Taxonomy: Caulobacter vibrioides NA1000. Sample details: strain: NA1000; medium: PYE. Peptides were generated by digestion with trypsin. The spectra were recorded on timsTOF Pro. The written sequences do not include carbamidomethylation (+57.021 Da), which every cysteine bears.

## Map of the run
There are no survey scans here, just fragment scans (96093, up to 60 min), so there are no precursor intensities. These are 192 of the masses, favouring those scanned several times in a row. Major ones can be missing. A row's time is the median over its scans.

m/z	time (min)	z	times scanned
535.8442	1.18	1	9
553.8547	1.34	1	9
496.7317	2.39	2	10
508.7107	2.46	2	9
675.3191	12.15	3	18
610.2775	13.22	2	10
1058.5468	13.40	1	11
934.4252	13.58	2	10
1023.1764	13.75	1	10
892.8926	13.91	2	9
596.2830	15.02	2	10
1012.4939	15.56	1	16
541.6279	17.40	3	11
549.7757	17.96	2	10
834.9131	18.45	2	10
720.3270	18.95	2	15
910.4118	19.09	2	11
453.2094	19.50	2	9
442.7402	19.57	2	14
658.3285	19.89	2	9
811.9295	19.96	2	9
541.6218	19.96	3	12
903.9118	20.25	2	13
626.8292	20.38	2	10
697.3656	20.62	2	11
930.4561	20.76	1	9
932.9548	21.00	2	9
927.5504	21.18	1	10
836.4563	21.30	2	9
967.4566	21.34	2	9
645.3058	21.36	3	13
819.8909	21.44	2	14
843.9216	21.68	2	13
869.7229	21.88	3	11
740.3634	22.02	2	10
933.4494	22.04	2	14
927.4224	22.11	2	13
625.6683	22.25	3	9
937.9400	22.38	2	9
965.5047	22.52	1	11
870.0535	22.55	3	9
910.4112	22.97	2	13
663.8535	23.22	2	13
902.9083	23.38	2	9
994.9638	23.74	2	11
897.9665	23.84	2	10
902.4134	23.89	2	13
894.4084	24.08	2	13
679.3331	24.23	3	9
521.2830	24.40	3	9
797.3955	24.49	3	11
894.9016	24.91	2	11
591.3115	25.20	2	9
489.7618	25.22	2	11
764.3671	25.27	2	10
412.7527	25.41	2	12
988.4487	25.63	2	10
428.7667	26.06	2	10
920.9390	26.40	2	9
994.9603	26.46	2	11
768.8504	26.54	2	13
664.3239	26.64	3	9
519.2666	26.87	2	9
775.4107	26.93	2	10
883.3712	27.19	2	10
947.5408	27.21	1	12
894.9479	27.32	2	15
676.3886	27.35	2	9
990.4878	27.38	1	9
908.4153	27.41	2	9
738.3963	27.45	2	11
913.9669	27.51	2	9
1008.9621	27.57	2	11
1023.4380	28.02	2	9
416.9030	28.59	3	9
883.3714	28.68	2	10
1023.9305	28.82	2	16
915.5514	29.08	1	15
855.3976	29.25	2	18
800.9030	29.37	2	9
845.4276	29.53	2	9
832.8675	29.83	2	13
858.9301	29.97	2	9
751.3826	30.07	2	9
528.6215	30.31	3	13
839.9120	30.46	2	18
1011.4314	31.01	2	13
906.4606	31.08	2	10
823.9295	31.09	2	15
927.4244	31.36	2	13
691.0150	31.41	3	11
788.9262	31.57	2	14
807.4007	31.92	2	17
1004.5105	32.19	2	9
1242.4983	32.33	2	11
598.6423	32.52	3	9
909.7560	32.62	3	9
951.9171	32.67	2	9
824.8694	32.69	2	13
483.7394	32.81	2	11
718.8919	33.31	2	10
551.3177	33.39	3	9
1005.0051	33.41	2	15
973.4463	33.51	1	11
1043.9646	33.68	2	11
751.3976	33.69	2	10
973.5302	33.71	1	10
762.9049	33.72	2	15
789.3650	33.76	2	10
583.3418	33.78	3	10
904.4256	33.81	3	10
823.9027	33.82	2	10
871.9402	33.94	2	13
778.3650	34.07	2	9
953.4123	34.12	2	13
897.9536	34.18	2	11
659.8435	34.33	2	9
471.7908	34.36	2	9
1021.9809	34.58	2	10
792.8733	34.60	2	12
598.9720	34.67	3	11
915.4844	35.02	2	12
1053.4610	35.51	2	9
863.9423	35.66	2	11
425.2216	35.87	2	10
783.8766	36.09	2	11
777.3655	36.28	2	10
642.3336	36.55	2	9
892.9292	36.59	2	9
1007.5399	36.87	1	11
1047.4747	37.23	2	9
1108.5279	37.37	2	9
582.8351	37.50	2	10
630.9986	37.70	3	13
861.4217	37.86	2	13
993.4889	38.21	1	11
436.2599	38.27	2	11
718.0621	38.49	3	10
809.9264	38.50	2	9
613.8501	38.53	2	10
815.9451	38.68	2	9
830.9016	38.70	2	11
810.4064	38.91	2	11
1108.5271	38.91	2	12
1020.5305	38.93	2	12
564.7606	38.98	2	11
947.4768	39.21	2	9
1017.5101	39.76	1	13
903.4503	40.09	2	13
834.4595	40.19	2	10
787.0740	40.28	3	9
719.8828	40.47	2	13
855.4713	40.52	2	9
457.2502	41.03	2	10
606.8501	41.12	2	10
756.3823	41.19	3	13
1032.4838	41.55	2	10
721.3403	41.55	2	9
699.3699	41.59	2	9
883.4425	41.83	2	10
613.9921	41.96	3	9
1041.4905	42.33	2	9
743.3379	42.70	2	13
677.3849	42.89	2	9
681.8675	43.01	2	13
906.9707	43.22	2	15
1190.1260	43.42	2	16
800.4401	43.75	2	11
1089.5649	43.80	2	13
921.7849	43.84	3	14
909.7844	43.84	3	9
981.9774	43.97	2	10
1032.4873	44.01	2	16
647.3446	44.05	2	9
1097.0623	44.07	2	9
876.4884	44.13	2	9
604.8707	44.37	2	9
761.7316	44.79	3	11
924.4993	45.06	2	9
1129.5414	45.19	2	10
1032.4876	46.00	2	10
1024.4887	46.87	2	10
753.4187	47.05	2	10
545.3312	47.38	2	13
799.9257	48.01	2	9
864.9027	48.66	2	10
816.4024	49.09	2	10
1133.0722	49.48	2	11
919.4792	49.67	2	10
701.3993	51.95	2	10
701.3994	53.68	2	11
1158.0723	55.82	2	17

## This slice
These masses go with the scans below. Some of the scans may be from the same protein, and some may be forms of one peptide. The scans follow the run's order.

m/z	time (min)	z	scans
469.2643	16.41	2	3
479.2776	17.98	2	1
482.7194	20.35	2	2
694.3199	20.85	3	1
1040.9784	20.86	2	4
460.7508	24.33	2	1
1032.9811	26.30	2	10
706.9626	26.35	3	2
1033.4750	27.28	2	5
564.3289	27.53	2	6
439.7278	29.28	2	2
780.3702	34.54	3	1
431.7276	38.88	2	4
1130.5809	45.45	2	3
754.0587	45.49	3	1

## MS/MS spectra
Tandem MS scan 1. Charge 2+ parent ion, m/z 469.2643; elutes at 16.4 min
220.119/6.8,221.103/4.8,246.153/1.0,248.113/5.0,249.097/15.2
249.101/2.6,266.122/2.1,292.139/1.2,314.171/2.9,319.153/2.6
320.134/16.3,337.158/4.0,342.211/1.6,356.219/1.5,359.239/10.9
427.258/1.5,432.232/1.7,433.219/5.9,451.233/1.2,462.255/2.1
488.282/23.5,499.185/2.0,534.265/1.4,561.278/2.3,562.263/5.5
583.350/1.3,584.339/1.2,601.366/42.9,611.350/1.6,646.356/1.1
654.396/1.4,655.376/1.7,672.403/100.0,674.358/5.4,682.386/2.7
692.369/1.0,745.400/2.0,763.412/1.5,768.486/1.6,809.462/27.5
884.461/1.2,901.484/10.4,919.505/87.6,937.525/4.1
Peptide: QHALELAR, probability 99%
From: Short-chain alcohol dehydrogenase (CCNA_02178, A0A0H3C9R0)
Peak labels:
246.153	y2
359.239	y3
488.282	y4
601.366	y5
672.403	y6
809.462	y7
266.122	b2
337.158	b3
692.369	b6
763.412	b7
342.211	y3-17
583.350	y5-18
584.339	y5-17
654.396	y6-18
655.376	y6-17
248.113	b2-18
249.097	b2-17
319.153	b3-18
320.134	b3-17
432.232	b4-18
433.219	b4-17
561.278	b5-18
562.263	b5-17
674.358	b6-18
745.400	b7-18
937.525	precursor
314.171	internal ALE
356.219	internal LEL
427.258	internal ALEL

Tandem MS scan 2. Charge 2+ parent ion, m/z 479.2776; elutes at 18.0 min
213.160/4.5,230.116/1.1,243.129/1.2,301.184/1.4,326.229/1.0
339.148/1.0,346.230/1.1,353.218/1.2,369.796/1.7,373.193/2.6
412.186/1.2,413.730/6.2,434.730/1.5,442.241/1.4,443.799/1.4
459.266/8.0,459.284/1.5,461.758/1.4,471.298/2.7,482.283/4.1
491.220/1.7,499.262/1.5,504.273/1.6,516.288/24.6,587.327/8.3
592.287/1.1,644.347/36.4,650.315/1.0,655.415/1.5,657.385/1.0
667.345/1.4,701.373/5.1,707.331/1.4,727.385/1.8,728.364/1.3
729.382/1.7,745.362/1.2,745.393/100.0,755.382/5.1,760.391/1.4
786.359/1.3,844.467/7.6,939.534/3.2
Peptide: IVTGAGGGLGR, probability 99%
From: Short-chain alcohol dehydrogenase (CCNA_02178, A0A0H3C9R0)
Peak labels:
459.266	y5
516.288	y6
587.327	y7
644.347	y8
745.393	y9
844.467	y10
213.160	b2
442.241	y5-17
499.262	y6-17
727.385	y9-18
728.364	y9-17
413.730	y10-18^2
353.218	b4-18

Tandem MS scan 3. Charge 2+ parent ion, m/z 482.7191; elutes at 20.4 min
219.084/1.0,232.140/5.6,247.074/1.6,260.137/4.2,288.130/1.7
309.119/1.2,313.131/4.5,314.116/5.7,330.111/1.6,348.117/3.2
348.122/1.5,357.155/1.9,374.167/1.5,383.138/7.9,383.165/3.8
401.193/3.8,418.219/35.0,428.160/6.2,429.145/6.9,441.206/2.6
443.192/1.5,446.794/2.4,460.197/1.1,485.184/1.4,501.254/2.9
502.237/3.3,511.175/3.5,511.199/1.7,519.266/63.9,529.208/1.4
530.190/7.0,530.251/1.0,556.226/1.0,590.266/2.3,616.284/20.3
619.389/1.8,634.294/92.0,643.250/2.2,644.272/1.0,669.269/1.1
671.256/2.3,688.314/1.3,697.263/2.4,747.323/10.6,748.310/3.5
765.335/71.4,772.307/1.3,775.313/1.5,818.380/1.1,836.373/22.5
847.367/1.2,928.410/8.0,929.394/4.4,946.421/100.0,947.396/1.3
Peptide: QAMDTWGR, probability 99%
From: Short-chain alcohol dehydrogenase (CCNA_02178, A0A0H3C9R0)
Peak labels:
232.140	y2
418.219	y3
519.266	y4
260.137	y4^2
634.294	y5
765.335	y6
836.373	y7
401.193	y3-17
501.254	y4-18
502.237	y4-17
616.284	y5-18
747.323	y6-18
748.310	y6-17
374.167	y6-18^2
313.131	b3-18
314.116	b3-17
428.160	b4-18
429.145	b4-17
529.208	b5-18
530.190	b5-17
772.307	b7-18
247.074	internal MD
330.111	internal MDT-18
348.122	internal MDT

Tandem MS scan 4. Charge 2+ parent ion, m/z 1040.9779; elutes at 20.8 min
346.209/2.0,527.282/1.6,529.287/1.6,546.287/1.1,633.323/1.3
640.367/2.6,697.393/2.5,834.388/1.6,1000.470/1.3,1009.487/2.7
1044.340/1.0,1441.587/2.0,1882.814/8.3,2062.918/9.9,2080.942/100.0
Peptide: VVVNDLGGSM[Oxidation]DGSGGSSEAAQK, probability 90%
From: Short-chain alcohol dehydrogenase (CCNA_02178, A0A0H3C9R0)
Peak labels:
346.209	y3
546.287	y5
633.323	y6
834.388	y9
1441.587	y16
1882.814	y20
527.282	b5
640.367	b6
697.393	b7
2080.942	precursor

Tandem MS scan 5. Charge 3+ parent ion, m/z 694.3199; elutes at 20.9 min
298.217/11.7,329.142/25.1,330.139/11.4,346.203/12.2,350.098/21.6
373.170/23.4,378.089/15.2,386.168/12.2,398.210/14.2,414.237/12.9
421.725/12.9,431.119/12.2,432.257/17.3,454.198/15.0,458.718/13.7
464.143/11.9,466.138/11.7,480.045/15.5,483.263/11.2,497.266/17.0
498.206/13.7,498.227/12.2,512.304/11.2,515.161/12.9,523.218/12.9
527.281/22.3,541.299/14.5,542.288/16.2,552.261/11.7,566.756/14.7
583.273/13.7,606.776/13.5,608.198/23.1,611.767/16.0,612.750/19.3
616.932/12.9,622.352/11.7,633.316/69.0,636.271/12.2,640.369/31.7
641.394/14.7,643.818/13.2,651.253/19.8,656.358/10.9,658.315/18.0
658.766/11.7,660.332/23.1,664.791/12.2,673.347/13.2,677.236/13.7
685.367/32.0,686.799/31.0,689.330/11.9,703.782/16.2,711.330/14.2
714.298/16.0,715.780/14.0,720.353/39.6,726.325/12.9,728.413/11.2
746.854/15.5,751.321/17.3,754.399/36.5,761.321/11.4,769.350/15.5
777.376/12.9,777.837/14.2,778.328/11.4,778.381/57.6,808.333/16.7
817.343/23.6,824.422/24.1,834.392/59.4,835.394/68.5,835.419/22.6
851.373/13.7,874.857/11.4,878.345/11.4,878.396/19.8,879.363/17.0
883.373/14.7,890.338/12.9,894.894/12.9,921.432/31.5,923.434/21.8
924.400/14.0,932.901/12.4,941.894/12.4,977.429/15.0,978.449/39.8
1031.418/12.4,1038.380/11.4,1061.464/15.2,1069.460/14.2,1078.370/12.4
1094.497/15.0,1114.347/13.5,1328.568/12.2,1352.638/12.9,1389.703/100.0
Same neutral mass as scan 4, in a different charge state and at about the same time. The peaks in common include that scan's b5, b6, y3, y6 and y9.
Peptide: VVVNDLGGSM[Oxidation]DGSGGSSEAAQK, probability 99%
From: Short-chain alcohol dehydrogenase (CCNA_02178, A0A0H3C9R0)
Peak labels:
346.203	y3
633.316	y6
720.353	y7
777.376	y8
834.392	y9
921.432	y10
978.449	y11
777.837	y17^2
941.894	y20^2
298.217	b3
527.281	b5
640.369	b6
754.399	b8
883.373	y19-18^2
932.901	y20-18^2
622.352	b6-18
824.422	b9-17
329.142	internal VND

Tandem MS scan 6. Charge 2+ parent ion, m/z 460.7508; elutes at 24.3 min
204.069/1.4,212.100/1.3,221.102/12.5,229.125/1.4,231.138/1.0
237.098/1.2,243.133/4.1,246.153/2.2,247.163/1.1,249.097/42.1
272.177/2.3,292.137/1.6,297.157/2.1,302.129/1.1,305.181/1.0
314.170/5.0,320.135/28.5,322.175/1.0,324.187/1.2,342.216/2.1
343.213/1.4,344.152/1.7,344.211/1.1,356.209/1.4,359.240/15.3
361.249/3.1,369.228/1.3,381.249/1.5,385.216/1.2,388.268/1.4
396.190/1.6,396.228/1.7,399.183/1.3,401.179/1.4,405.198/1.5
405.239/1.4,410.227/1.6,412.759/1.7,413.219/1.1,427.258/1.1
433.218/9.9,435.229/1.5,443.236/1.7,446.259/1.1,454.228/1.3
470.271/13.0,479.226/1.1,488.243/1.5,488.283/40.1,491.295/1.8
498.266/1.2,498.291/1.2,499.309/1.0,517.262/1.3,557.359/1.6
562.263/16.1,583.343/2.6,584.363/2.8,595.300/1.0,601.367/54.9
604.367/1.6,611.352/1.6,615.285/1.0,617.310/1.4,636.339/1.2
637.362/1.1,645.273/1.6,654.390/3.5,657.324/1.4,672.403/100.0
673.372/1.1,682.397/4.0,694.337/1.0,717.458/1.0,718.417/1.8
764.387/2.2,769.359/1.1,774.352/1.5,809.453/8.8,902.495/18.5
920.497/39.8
Compared with scan 1, the neutral mass is about 17.03 Da lighter. The peaks in common include that scan's y2, y3, y4, y5, y6 and y7. Shifted by that mass: that scan's b2 to 249.097, b3 to 320.135.
Peptide: [Gln->pyro-Glu]-QHALELAR, probability 99%
From: Short-chain alcohol dehydrogenase (CCNA_02178, A0A0H3C9R0)
Peak labels:
246.153	y2
359.240	y3
488.283	y4
601.367	y5
672.403	y6
809.453	y7
405.239	y7^2
249.097	b2
320.135	b3
433.218	b4
562.263	b5
342.216	y3-17
470.271	y4-18
654.390	y6-18
396.228	y7-18^2
302.129	b3-18
221.102	a2
292.137	a3
920.497	precursor
243.133	internal LE
314.170	internal ALE
427.258	internal ALEL

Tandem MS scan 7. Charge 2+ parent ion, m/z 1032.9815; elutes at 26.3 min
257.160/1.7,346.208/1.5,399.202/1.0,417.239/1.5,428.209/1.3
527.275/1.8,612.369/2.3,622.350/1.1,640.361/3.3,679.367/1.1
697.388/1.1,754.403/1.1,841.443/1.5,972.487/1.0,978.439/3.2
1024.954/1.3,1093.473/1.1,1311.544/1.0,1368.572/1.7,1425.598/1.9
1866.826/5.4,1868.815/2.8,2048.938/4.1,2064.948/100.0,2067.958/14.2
Against scan 5, this peptide measures about 15.99 Da lighter. Shared peaks include that scan's b5, b6, b8, y3 and y11.
Peptide: VVVNDLGGSMDGSGGSSEAAQK, probability 90%
From: Short-chain alcohol dehydrogenase (CCNA_02178, A0A0H3C9R0)
Peak labels:
346.208	y3
417.239	y4
978.439	y11
1093.473	y12
1311.544	y14
1368.572	y15
1425.598	y16
1866.826	y20
527.275	b5
640.361	b6
697.388	b7
754.403	b8
841.443	b9
972.487	b10
257.160	y2-18
622.350	b6-18
679.367	b7-18
612.369	a6
2064.948	precursor

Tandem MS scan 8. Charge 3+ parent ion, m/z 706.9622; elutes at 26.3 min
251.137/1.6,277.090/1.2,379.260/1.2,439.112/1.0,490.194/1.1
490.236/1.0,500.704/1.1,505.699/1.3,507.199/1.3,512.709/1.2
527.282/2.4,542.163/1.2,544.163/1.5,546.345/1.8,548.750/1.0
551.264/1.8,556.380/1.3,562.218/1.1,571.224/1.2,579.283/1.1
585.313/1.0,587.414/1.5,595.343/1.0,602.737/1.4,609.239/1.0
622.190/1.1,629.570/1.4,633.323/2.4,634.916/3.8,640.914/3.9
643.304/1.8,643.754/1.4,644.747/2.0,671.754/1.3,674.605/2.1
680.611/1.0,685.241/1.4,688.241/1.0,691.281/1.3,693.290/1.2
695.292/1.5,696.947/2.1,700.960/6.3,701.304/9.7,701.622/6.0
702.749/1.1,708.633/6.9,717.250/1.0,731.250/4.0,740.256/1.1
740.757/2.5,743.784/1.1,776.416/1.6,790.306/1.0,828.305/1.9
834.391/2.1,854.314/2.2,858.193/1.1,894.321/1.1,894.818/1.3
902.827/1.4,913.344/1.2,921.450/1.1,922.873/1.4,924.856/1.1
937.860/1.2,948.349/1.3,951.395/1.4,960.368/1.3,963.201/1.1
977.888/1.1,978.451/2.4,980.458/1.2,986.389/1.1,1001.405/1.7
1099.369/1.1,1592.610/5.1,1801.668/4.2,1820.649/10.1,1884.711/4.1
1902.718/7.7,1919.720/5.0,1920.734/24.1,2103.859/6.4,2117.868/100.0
Peptide: VVVNDLGGSM[Oxidation]DGSGGSSEAAQK, carrying a calcium ion in place of two protons (+37.947 Da) at an undetermined site, probability 40%
From: Short-chain alcohol dehydrogenase (CCNA_02178, A0A0H3C9R0), if the peptide is right
Peak labels:
633.323	y6
834.391	y9
978.451	y11
740.256	y16^2
1592.610	y17
854.314	y18^2
1920.734	y20
527.282	b5
702.749	y15-18^2
902.827	y19-17^2
1902.718	y20-18
1001.405	y21-18^2
700.960	precursor-18^3
701.304	precursor-17^3

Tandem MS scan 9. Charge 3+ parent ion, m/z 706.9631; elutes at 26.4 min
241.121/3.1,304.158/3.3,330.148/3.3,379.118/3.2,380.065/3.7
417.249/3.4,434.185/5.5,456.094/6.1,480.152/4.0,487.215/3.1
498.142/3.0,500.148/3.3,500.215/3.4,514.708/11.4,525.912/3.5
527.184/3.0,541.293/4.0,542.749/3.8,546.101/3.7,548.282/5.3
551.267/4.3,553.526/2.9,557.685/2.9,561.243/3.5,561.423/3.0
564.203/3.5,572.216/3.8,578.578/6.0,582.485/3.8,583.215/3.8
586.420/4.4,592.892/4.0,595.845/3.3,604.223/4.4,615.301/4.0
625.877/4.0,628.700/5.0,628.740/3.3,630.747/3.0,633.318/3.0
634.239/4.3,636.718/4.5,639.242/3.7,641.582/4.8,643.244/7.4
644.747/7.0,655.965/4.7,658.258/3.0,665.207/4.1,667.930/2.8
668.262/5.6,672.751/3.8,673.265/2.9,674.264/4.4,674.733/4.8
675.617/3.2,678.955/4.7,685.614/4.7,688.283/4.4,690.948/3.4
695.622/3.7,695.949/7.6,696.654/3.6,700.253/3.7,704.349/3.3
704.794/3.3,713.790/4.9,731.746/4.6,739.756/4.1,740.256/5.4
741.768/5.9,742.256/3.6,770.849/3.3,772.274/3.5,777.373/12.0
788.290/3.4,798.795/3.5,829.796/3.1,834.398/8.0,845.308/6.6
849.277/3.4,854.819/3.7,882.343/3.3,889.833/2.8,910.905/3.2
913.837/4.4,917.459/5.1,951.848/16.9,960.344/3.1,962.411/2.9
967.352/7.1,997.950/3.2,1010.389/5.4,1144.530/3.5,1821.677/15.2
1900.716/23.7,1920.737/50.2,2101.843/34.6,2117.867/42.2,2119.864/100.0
Peptide: no reliable match

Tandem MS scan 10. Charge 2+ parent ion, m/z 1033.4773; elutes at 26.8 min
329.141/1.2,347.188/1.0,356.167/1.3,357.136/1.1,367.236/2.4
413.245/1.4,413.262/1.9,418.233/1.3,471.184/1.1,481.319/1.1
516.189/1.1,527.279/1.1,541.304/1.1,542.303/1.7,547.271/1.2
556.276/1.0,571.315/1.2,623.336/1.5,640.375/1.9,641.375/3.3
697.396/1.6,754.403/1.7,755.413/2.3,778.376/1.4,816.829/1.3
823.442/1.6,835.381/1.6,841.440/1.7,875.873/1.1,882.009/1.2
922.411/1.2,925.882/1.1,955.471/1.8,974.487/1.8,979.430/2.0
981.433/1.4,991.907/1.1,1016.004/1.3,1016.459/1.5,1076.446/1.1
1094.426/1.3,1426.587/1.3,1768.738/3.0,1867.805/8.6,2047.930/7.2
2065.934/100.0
Relative to scan 7, the neutral mass is about 0.99 Da heavier. Recurring here: that scan's b5, b6, b7, b8 and b9. Moved by the same mass: that scan's y4 to 418.233, y11 to 979.430, y16 to 1426.587, y20 to 1867.805.
Peptide: VVVNDLGGSMDGSGGSSEAAQ[Deamidated]K, probability 95%
From: Short-chain alcohol dehydrogenase (CCNA_02178, A0A0H3C9R0)
Peak labels:
347.188	y3
418.233	y4
547.271	y5
835.381	y9
922.411	y10
979.430	y11
1426.587	y16
1768.738	y19
1867.805	y20
527.279	b5
640.375	b6
697.396	b7
754.403	b8
841.440	b9
1076.446	y12-18
875.873	y19-18^2
925.882	y20-17^2
623.336	b6-17
823.442	b9-18
955.471	b10-17
2065.934	precursor

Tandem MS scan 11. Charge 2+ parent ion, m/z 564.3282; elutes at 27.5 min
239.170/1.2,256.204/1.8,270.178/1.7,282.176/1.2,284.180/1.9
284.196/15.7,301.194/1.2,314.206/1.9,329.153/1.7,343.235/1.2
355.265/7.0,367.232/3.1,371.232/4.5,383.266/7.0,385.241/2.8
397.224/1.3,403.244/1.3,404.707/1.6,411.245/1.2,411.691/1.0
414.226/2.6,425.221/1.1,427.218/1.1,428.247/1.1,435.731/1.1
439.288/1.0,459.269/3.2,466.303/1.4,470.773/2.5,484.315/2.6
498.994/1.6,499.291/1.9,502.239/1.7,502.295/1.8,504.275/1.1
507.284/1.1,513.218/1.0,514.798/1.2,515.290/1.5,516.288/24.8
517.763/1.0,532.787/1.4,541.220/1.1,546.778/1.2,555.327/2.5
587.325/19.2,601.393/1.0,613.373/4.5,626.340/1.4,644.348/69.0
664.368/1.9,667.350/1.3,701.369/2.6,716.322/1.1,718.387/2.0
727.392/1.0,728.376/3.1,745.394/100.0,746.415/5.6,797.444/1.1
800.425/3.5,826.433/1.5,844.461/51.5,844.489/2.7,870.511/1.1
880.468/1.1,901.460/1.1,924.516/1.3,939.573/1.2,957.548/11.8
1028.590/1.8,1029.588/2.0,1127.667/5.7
Against scan 2, the neutral mass is about 170.10 Da heavier. The peaks in common include that scan's y5, y6, y7, y8, y9 and y10. Moved by the same mass: that scan's b2 to 383.266 (b4 here).
Peptide: VAIVTGAGGGLGR, probability 99%
From: Short-chain alcohol dehydrogenase (CCNA_02178, A0A0H3C9R0)
Peak labels:
459.269	y5
516.288	y6
587.325	y7
644.348	y8
745.394	y9
844.461	y10
957.548	y11
1028.590	y12
514.798	y12^2
284.196	b3
383.266	b4
484.315	b5
727.392	y9-18
728.376	y9-17
414.226	y10-17^2
466.303	b5-18
256.204	a3
555.327	precursor-18^2
314.206	internal IVT
371.232	internal IVTG
1029.588	y12 M+1

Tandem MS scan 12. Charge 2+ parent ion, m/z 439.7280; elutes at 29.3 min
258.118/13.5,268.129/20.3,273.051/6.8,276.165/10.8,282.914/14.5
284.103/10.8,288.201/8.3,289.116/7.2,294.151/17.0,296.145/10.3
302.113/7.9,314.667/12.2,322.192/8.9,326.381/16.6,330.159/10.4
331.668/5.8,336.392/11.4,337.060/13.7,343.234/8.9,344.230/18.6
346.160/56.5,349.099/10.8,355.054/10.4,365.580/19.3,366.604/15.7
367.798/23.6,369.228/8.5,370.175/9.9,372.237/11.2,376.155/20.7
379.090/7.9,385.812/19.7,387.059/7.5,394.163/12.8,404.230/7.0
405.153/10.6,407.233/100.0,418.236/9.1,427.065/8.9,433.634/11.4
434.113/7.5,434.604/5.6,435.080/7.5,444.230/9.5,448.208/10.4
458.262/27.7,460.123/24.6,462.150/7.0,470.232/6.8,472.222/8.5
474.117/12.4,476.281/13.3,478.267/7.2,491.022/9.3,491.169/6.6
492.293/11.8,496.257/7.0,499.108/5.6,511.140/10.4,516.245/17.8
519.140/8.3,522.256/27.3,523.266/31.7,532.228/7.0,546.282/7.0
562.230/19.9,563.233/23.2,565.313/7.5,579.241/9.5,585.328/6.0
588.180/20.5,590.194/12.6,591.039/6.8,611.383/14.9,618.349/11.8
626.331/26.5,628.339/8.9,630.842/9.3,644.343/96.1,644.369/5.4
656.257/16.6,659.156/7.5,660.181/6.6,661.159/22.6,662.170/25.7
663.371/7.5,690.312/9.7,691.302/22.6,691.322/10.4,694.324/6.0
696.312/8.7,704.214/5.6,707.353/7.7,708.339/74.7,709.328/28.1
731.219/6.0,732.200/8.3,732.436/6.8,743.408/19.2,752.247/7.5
Peptide: AVWDIM[Oxidation]K, probability 90%
From: Short-chain alcohol dehydrogenase (CCNA_02178, A0A0H3C9R0)
Peak labels:
294.151	y2
407.233	y3
522.256	y4
708.339	y5
472.222	b4
343.234	y3-64
458.262	y4-64
644.343	y5-64
691.322	y5-17
346.160	y5-17^2
743.408	y6-64

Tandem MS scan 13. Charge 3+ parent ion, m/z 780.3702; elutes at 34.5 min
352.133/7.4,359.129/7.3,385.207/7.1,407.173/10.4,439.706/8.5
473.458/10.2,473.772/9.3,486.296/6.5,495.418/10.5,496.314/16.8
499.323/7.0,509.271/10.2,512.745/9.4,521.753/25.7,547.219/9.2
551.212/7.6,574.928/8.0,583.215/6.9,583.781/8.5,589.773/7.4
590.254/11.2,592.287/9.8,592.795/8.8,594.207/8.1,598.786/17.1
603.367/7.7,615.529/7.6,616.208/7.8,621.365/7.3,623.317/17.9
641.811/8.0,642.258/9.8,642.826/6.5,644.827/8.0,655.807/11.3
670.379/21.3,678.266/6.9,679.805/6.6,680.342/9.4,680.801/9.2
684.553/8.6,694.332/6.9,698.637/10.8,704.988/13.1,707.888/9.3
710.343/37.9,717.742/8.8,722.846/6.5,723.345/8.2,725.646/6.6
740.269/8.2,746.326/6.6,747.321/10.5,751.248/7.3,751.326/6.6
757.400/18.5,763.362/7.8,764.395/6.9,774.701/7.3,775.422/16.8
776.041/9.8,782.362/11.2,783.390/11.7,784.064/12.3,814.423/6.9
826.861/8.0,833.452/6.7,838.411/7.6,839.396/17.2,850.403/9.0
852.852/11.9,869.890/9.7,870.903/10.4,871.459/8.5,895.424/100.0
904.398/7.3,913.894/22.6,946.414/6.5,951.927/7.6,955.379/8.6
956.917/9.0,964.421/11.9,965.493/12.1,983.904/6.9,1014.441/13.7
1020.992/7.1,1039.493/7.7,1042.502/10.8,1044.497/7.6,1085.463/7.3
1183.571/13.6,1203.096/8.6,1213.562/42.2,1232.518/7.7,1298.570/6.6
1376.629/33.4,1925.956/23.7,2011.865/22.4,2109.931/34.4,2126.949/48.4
Peptide: IVVTTSSSGMYGNFGQSNYGAAK, probability 99%
From: Short-chain alcohol dehydrogenase (CCNA_02178, A0A0H3C9R0)
Peak labels:
509.271	y5
623.317	y6
710.343	y7
838.411	y8
895.424	y9
1042.502	y10
521.753	y10^2
1213.562	y12
1376.629	y13
869.890	y17^2
1014.441	y20^2
2126.949	y21
775.422	b8
1183.571	b12
439.706	y9-17^2
512.745	y10-18^2
679.805	y13-18^2
904.398	y18-18^2
2109.931	y21-17
496.314	b5-18
670.379	b7-18
757.400	b8-18
814.423	b9-18
774.701	precursor-17^3
352.133	internal GMY

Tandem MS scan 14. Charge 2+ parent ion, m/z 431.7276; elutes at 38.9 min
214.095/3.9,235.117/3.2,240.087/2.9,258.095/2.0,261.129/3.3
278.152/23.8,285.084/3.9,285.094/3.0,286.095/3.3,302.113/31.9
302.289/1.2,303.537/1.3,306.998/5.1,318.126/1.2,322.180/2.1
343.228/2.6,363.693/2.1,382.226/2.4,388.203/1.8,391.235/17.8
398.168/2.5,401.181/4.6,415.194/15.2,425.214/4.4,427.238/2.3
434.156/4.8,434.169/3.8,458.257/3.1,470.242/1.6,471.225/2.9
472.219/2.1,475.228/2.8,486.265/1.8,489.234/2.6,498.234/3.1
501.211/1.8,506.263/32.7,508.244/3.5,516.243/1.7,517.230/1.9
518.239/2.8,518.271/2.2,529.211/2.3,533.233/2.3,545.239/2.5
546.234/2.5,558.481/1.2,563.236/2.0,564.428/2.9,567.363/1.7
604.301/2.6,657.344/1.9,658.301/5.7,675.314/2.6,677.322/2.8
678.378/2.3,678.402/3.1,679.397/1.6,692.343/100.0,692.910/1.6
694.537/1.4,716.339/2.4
Relative to scan 12, the neutral mass is about 16.00 Da lighter. Recurring here: scan 12's b4. Shifted by that mass: that scan's y2 to 278.152, y3 to 391.235, y4 to 506.263, y5 to 692.343.
Peptide: AVWDIMK, probability 99%
From: Short-chain alcohol dehydrogenase (CCNA_02178, A0A0H3C9R0)
Peak labels:
278.152	y2
391.235	y3
506.263	y4
692.343	y5
472.219	b4
716.339	b6
261.129	y2-17
489.234	y4-17
675.314	y5-17
302.113	internal WD
401.181	internal VWD
415.194	internal WDI
546.234	internal WDIM

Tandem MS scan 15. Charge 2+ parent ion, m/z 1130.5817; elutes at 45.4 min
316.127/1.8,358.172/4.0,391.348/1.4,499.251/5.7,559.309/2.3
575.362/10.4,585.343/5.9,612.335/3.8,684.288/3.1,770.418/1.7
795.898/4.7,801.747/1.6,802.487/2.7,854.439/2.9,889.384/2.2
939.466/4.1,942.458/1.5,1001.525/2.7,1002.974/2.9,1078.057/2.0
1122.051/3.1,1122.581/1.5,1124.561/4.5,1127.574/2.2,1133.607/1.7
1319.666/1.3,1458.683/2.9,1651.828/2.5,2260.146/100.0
Peptide: ALGGEAIANGSSVTDDAGVALMIK, probability 90%
From: Short-chain alcohol dehydrogenase (CCNA_02178, A0A0H3C9R0)
Peak labels:
575.362	y5
802.487	y8
1133.607	y11
499.251	b6
612.335	b7
854.439	b10
1127.574	b13
1458.683	b16
1122.051	precursor-17^2
2260.146	precursor

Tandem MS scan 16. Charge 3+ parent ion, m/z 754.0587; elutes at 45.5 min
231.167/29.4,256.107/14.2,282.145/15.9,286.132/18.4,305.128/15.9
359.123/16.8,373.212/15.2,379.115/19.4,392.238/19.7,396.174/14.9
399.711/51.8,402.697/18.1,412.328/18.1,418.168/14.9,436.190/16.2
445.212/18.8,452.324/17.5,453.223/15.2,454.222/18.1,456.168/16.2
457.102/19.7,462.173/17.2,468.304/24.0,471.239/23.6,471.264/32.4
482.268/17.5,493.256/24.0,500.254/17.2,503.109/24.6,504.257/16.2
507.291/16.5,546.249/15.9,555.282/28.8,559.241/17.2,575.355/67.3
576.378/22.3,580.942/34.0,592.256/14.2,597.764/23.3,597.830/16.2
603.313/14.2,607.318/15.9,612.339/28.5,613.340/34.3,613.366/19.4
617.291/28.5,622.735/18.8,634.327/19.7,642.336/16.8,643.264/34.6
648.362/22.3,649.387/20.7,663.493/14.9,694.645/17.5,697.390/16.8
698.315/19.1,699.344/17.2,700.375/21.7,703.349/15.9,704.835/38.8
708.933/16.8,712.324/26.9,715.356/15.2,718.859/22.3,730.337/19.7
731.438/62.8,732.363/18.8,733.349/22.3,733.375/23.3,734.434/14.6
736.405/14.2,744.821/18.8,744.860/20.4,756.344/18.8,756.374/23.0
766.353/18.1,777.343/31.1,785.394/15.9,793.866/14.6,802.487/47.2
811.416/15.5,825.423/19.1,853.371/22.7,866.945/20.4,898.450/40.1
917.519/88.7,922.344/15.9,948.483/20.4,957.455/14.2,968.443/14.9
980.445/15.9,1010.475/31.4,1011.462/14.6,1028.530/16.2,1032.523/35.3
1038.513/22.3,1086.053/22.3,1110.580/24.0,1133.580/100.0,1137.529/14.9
The same neutral mass as scan 15, at another charge and at about the same time. Shared peaks include scan 15's b7, y5 and y8.
Peptide: ALGGEAIANGSSVTDDAGVALMIK, probability 90%
From: Short-chain alcohol dehydrogenase (CCNA_02178, A0A0H3C9R0)
Peak labels:
575.355	y5
731.438	y7
802.487	y8
917.519	y9
1032.523	y10
1133.580	y11
732.363	y15^2
1038.513	y22^2
612.339	b7
1086.053	y23-18^2
1010.475	b12-18
1011.462	b12-17

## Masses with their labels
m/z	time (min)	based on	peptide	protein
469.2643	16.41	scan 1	QHALELAR	Short-chain alcohol dehydrogenase (A0A0H3C9R0)
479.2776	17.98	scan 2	IVTGAGGGLGR	Short-chain alcohol dehydrogenase (A0A0H3C9R0)
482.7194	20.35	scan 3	QAMDTWGR	Short-chain alcohol dehydrogenase (A0A0H3C9R0)
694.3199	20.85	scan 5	VVVNDLGGSM[Oxidation]DGSGGSSEAAQK	Short-chain alcohol dehydrogenase (A0A0H3C9R0)
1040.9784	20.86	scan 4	VVVNDLGGSM[Oxidation]DGSGGSSEAAQK	Short-chain alcohol dehydrogenase (A0A0H3C9R0)
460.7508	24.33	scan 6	[Gln->pyro-Glu]-QHALELAR	Short-chain alcohol dehydrogenase (A0A0H3C9R0)
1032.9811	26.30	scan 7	VVVNDLGGSMDGSGGSSEAAQK	Short-chain alcohol dehydrogenase (A0A0H3C9R0)
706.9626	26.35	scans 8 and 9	VVVNDLGGSM[Oxidation]DGSGGSSEAAQK and a calcium ion in place of two protons (+37.947 Da), position not fixed by the fragments (only a guess)	Short-chain alcohol dehydrogenase (A0A0H3C9R0), if the peptide is right
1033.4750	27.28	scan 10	VVVNDLGGSMDGSGGSSEAAQ[Deamidated]K	Short-chain alcohol dehydrogenase (A0A0H3C9R0)
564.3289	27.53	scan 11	VAIVTGAGGGLGR	Short-chain alcohol dehydrogenase (A0A0H3C9R0)
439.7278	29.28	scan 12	AVWDIM[Oxidation]K	Short-chain alcohol dehydrogenase (A0A0H3C9R0)
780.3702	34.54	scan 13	IVVTTSSSGMYGNFGQSNYGAAK	Short-chain alcohol dehydrogenase (A0A0H3C9R0)
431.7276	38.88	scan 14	AVWDIMK	Short-chain alcohol dehydrogenase (A0A0H3C9R0)
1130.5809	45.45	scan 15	ALGGEAIANGSSVTDDAGVALMIK	Short-chain alcohol dehydrogenase (A0A0H3C9R0)
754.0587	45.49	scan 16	ALGGEAIANGSSVTDDAGVALMIK	Short-chain alcohol dehydrogenase (A0A0H3C9R0)

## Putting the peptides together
- Scans 1, 2, 3, 4, 5, 6, 7, 10, 11, 12, 13, 14, 15 and 16: 8 peptides of Short-chain alcohol dehydrogenase (CCNA_02178, A0A0H3C9R0). These scans cover residues 10-30, 35-56, 63-94, 135-141 and 148-170 of its 301 residues. Scan 8 may belong here too.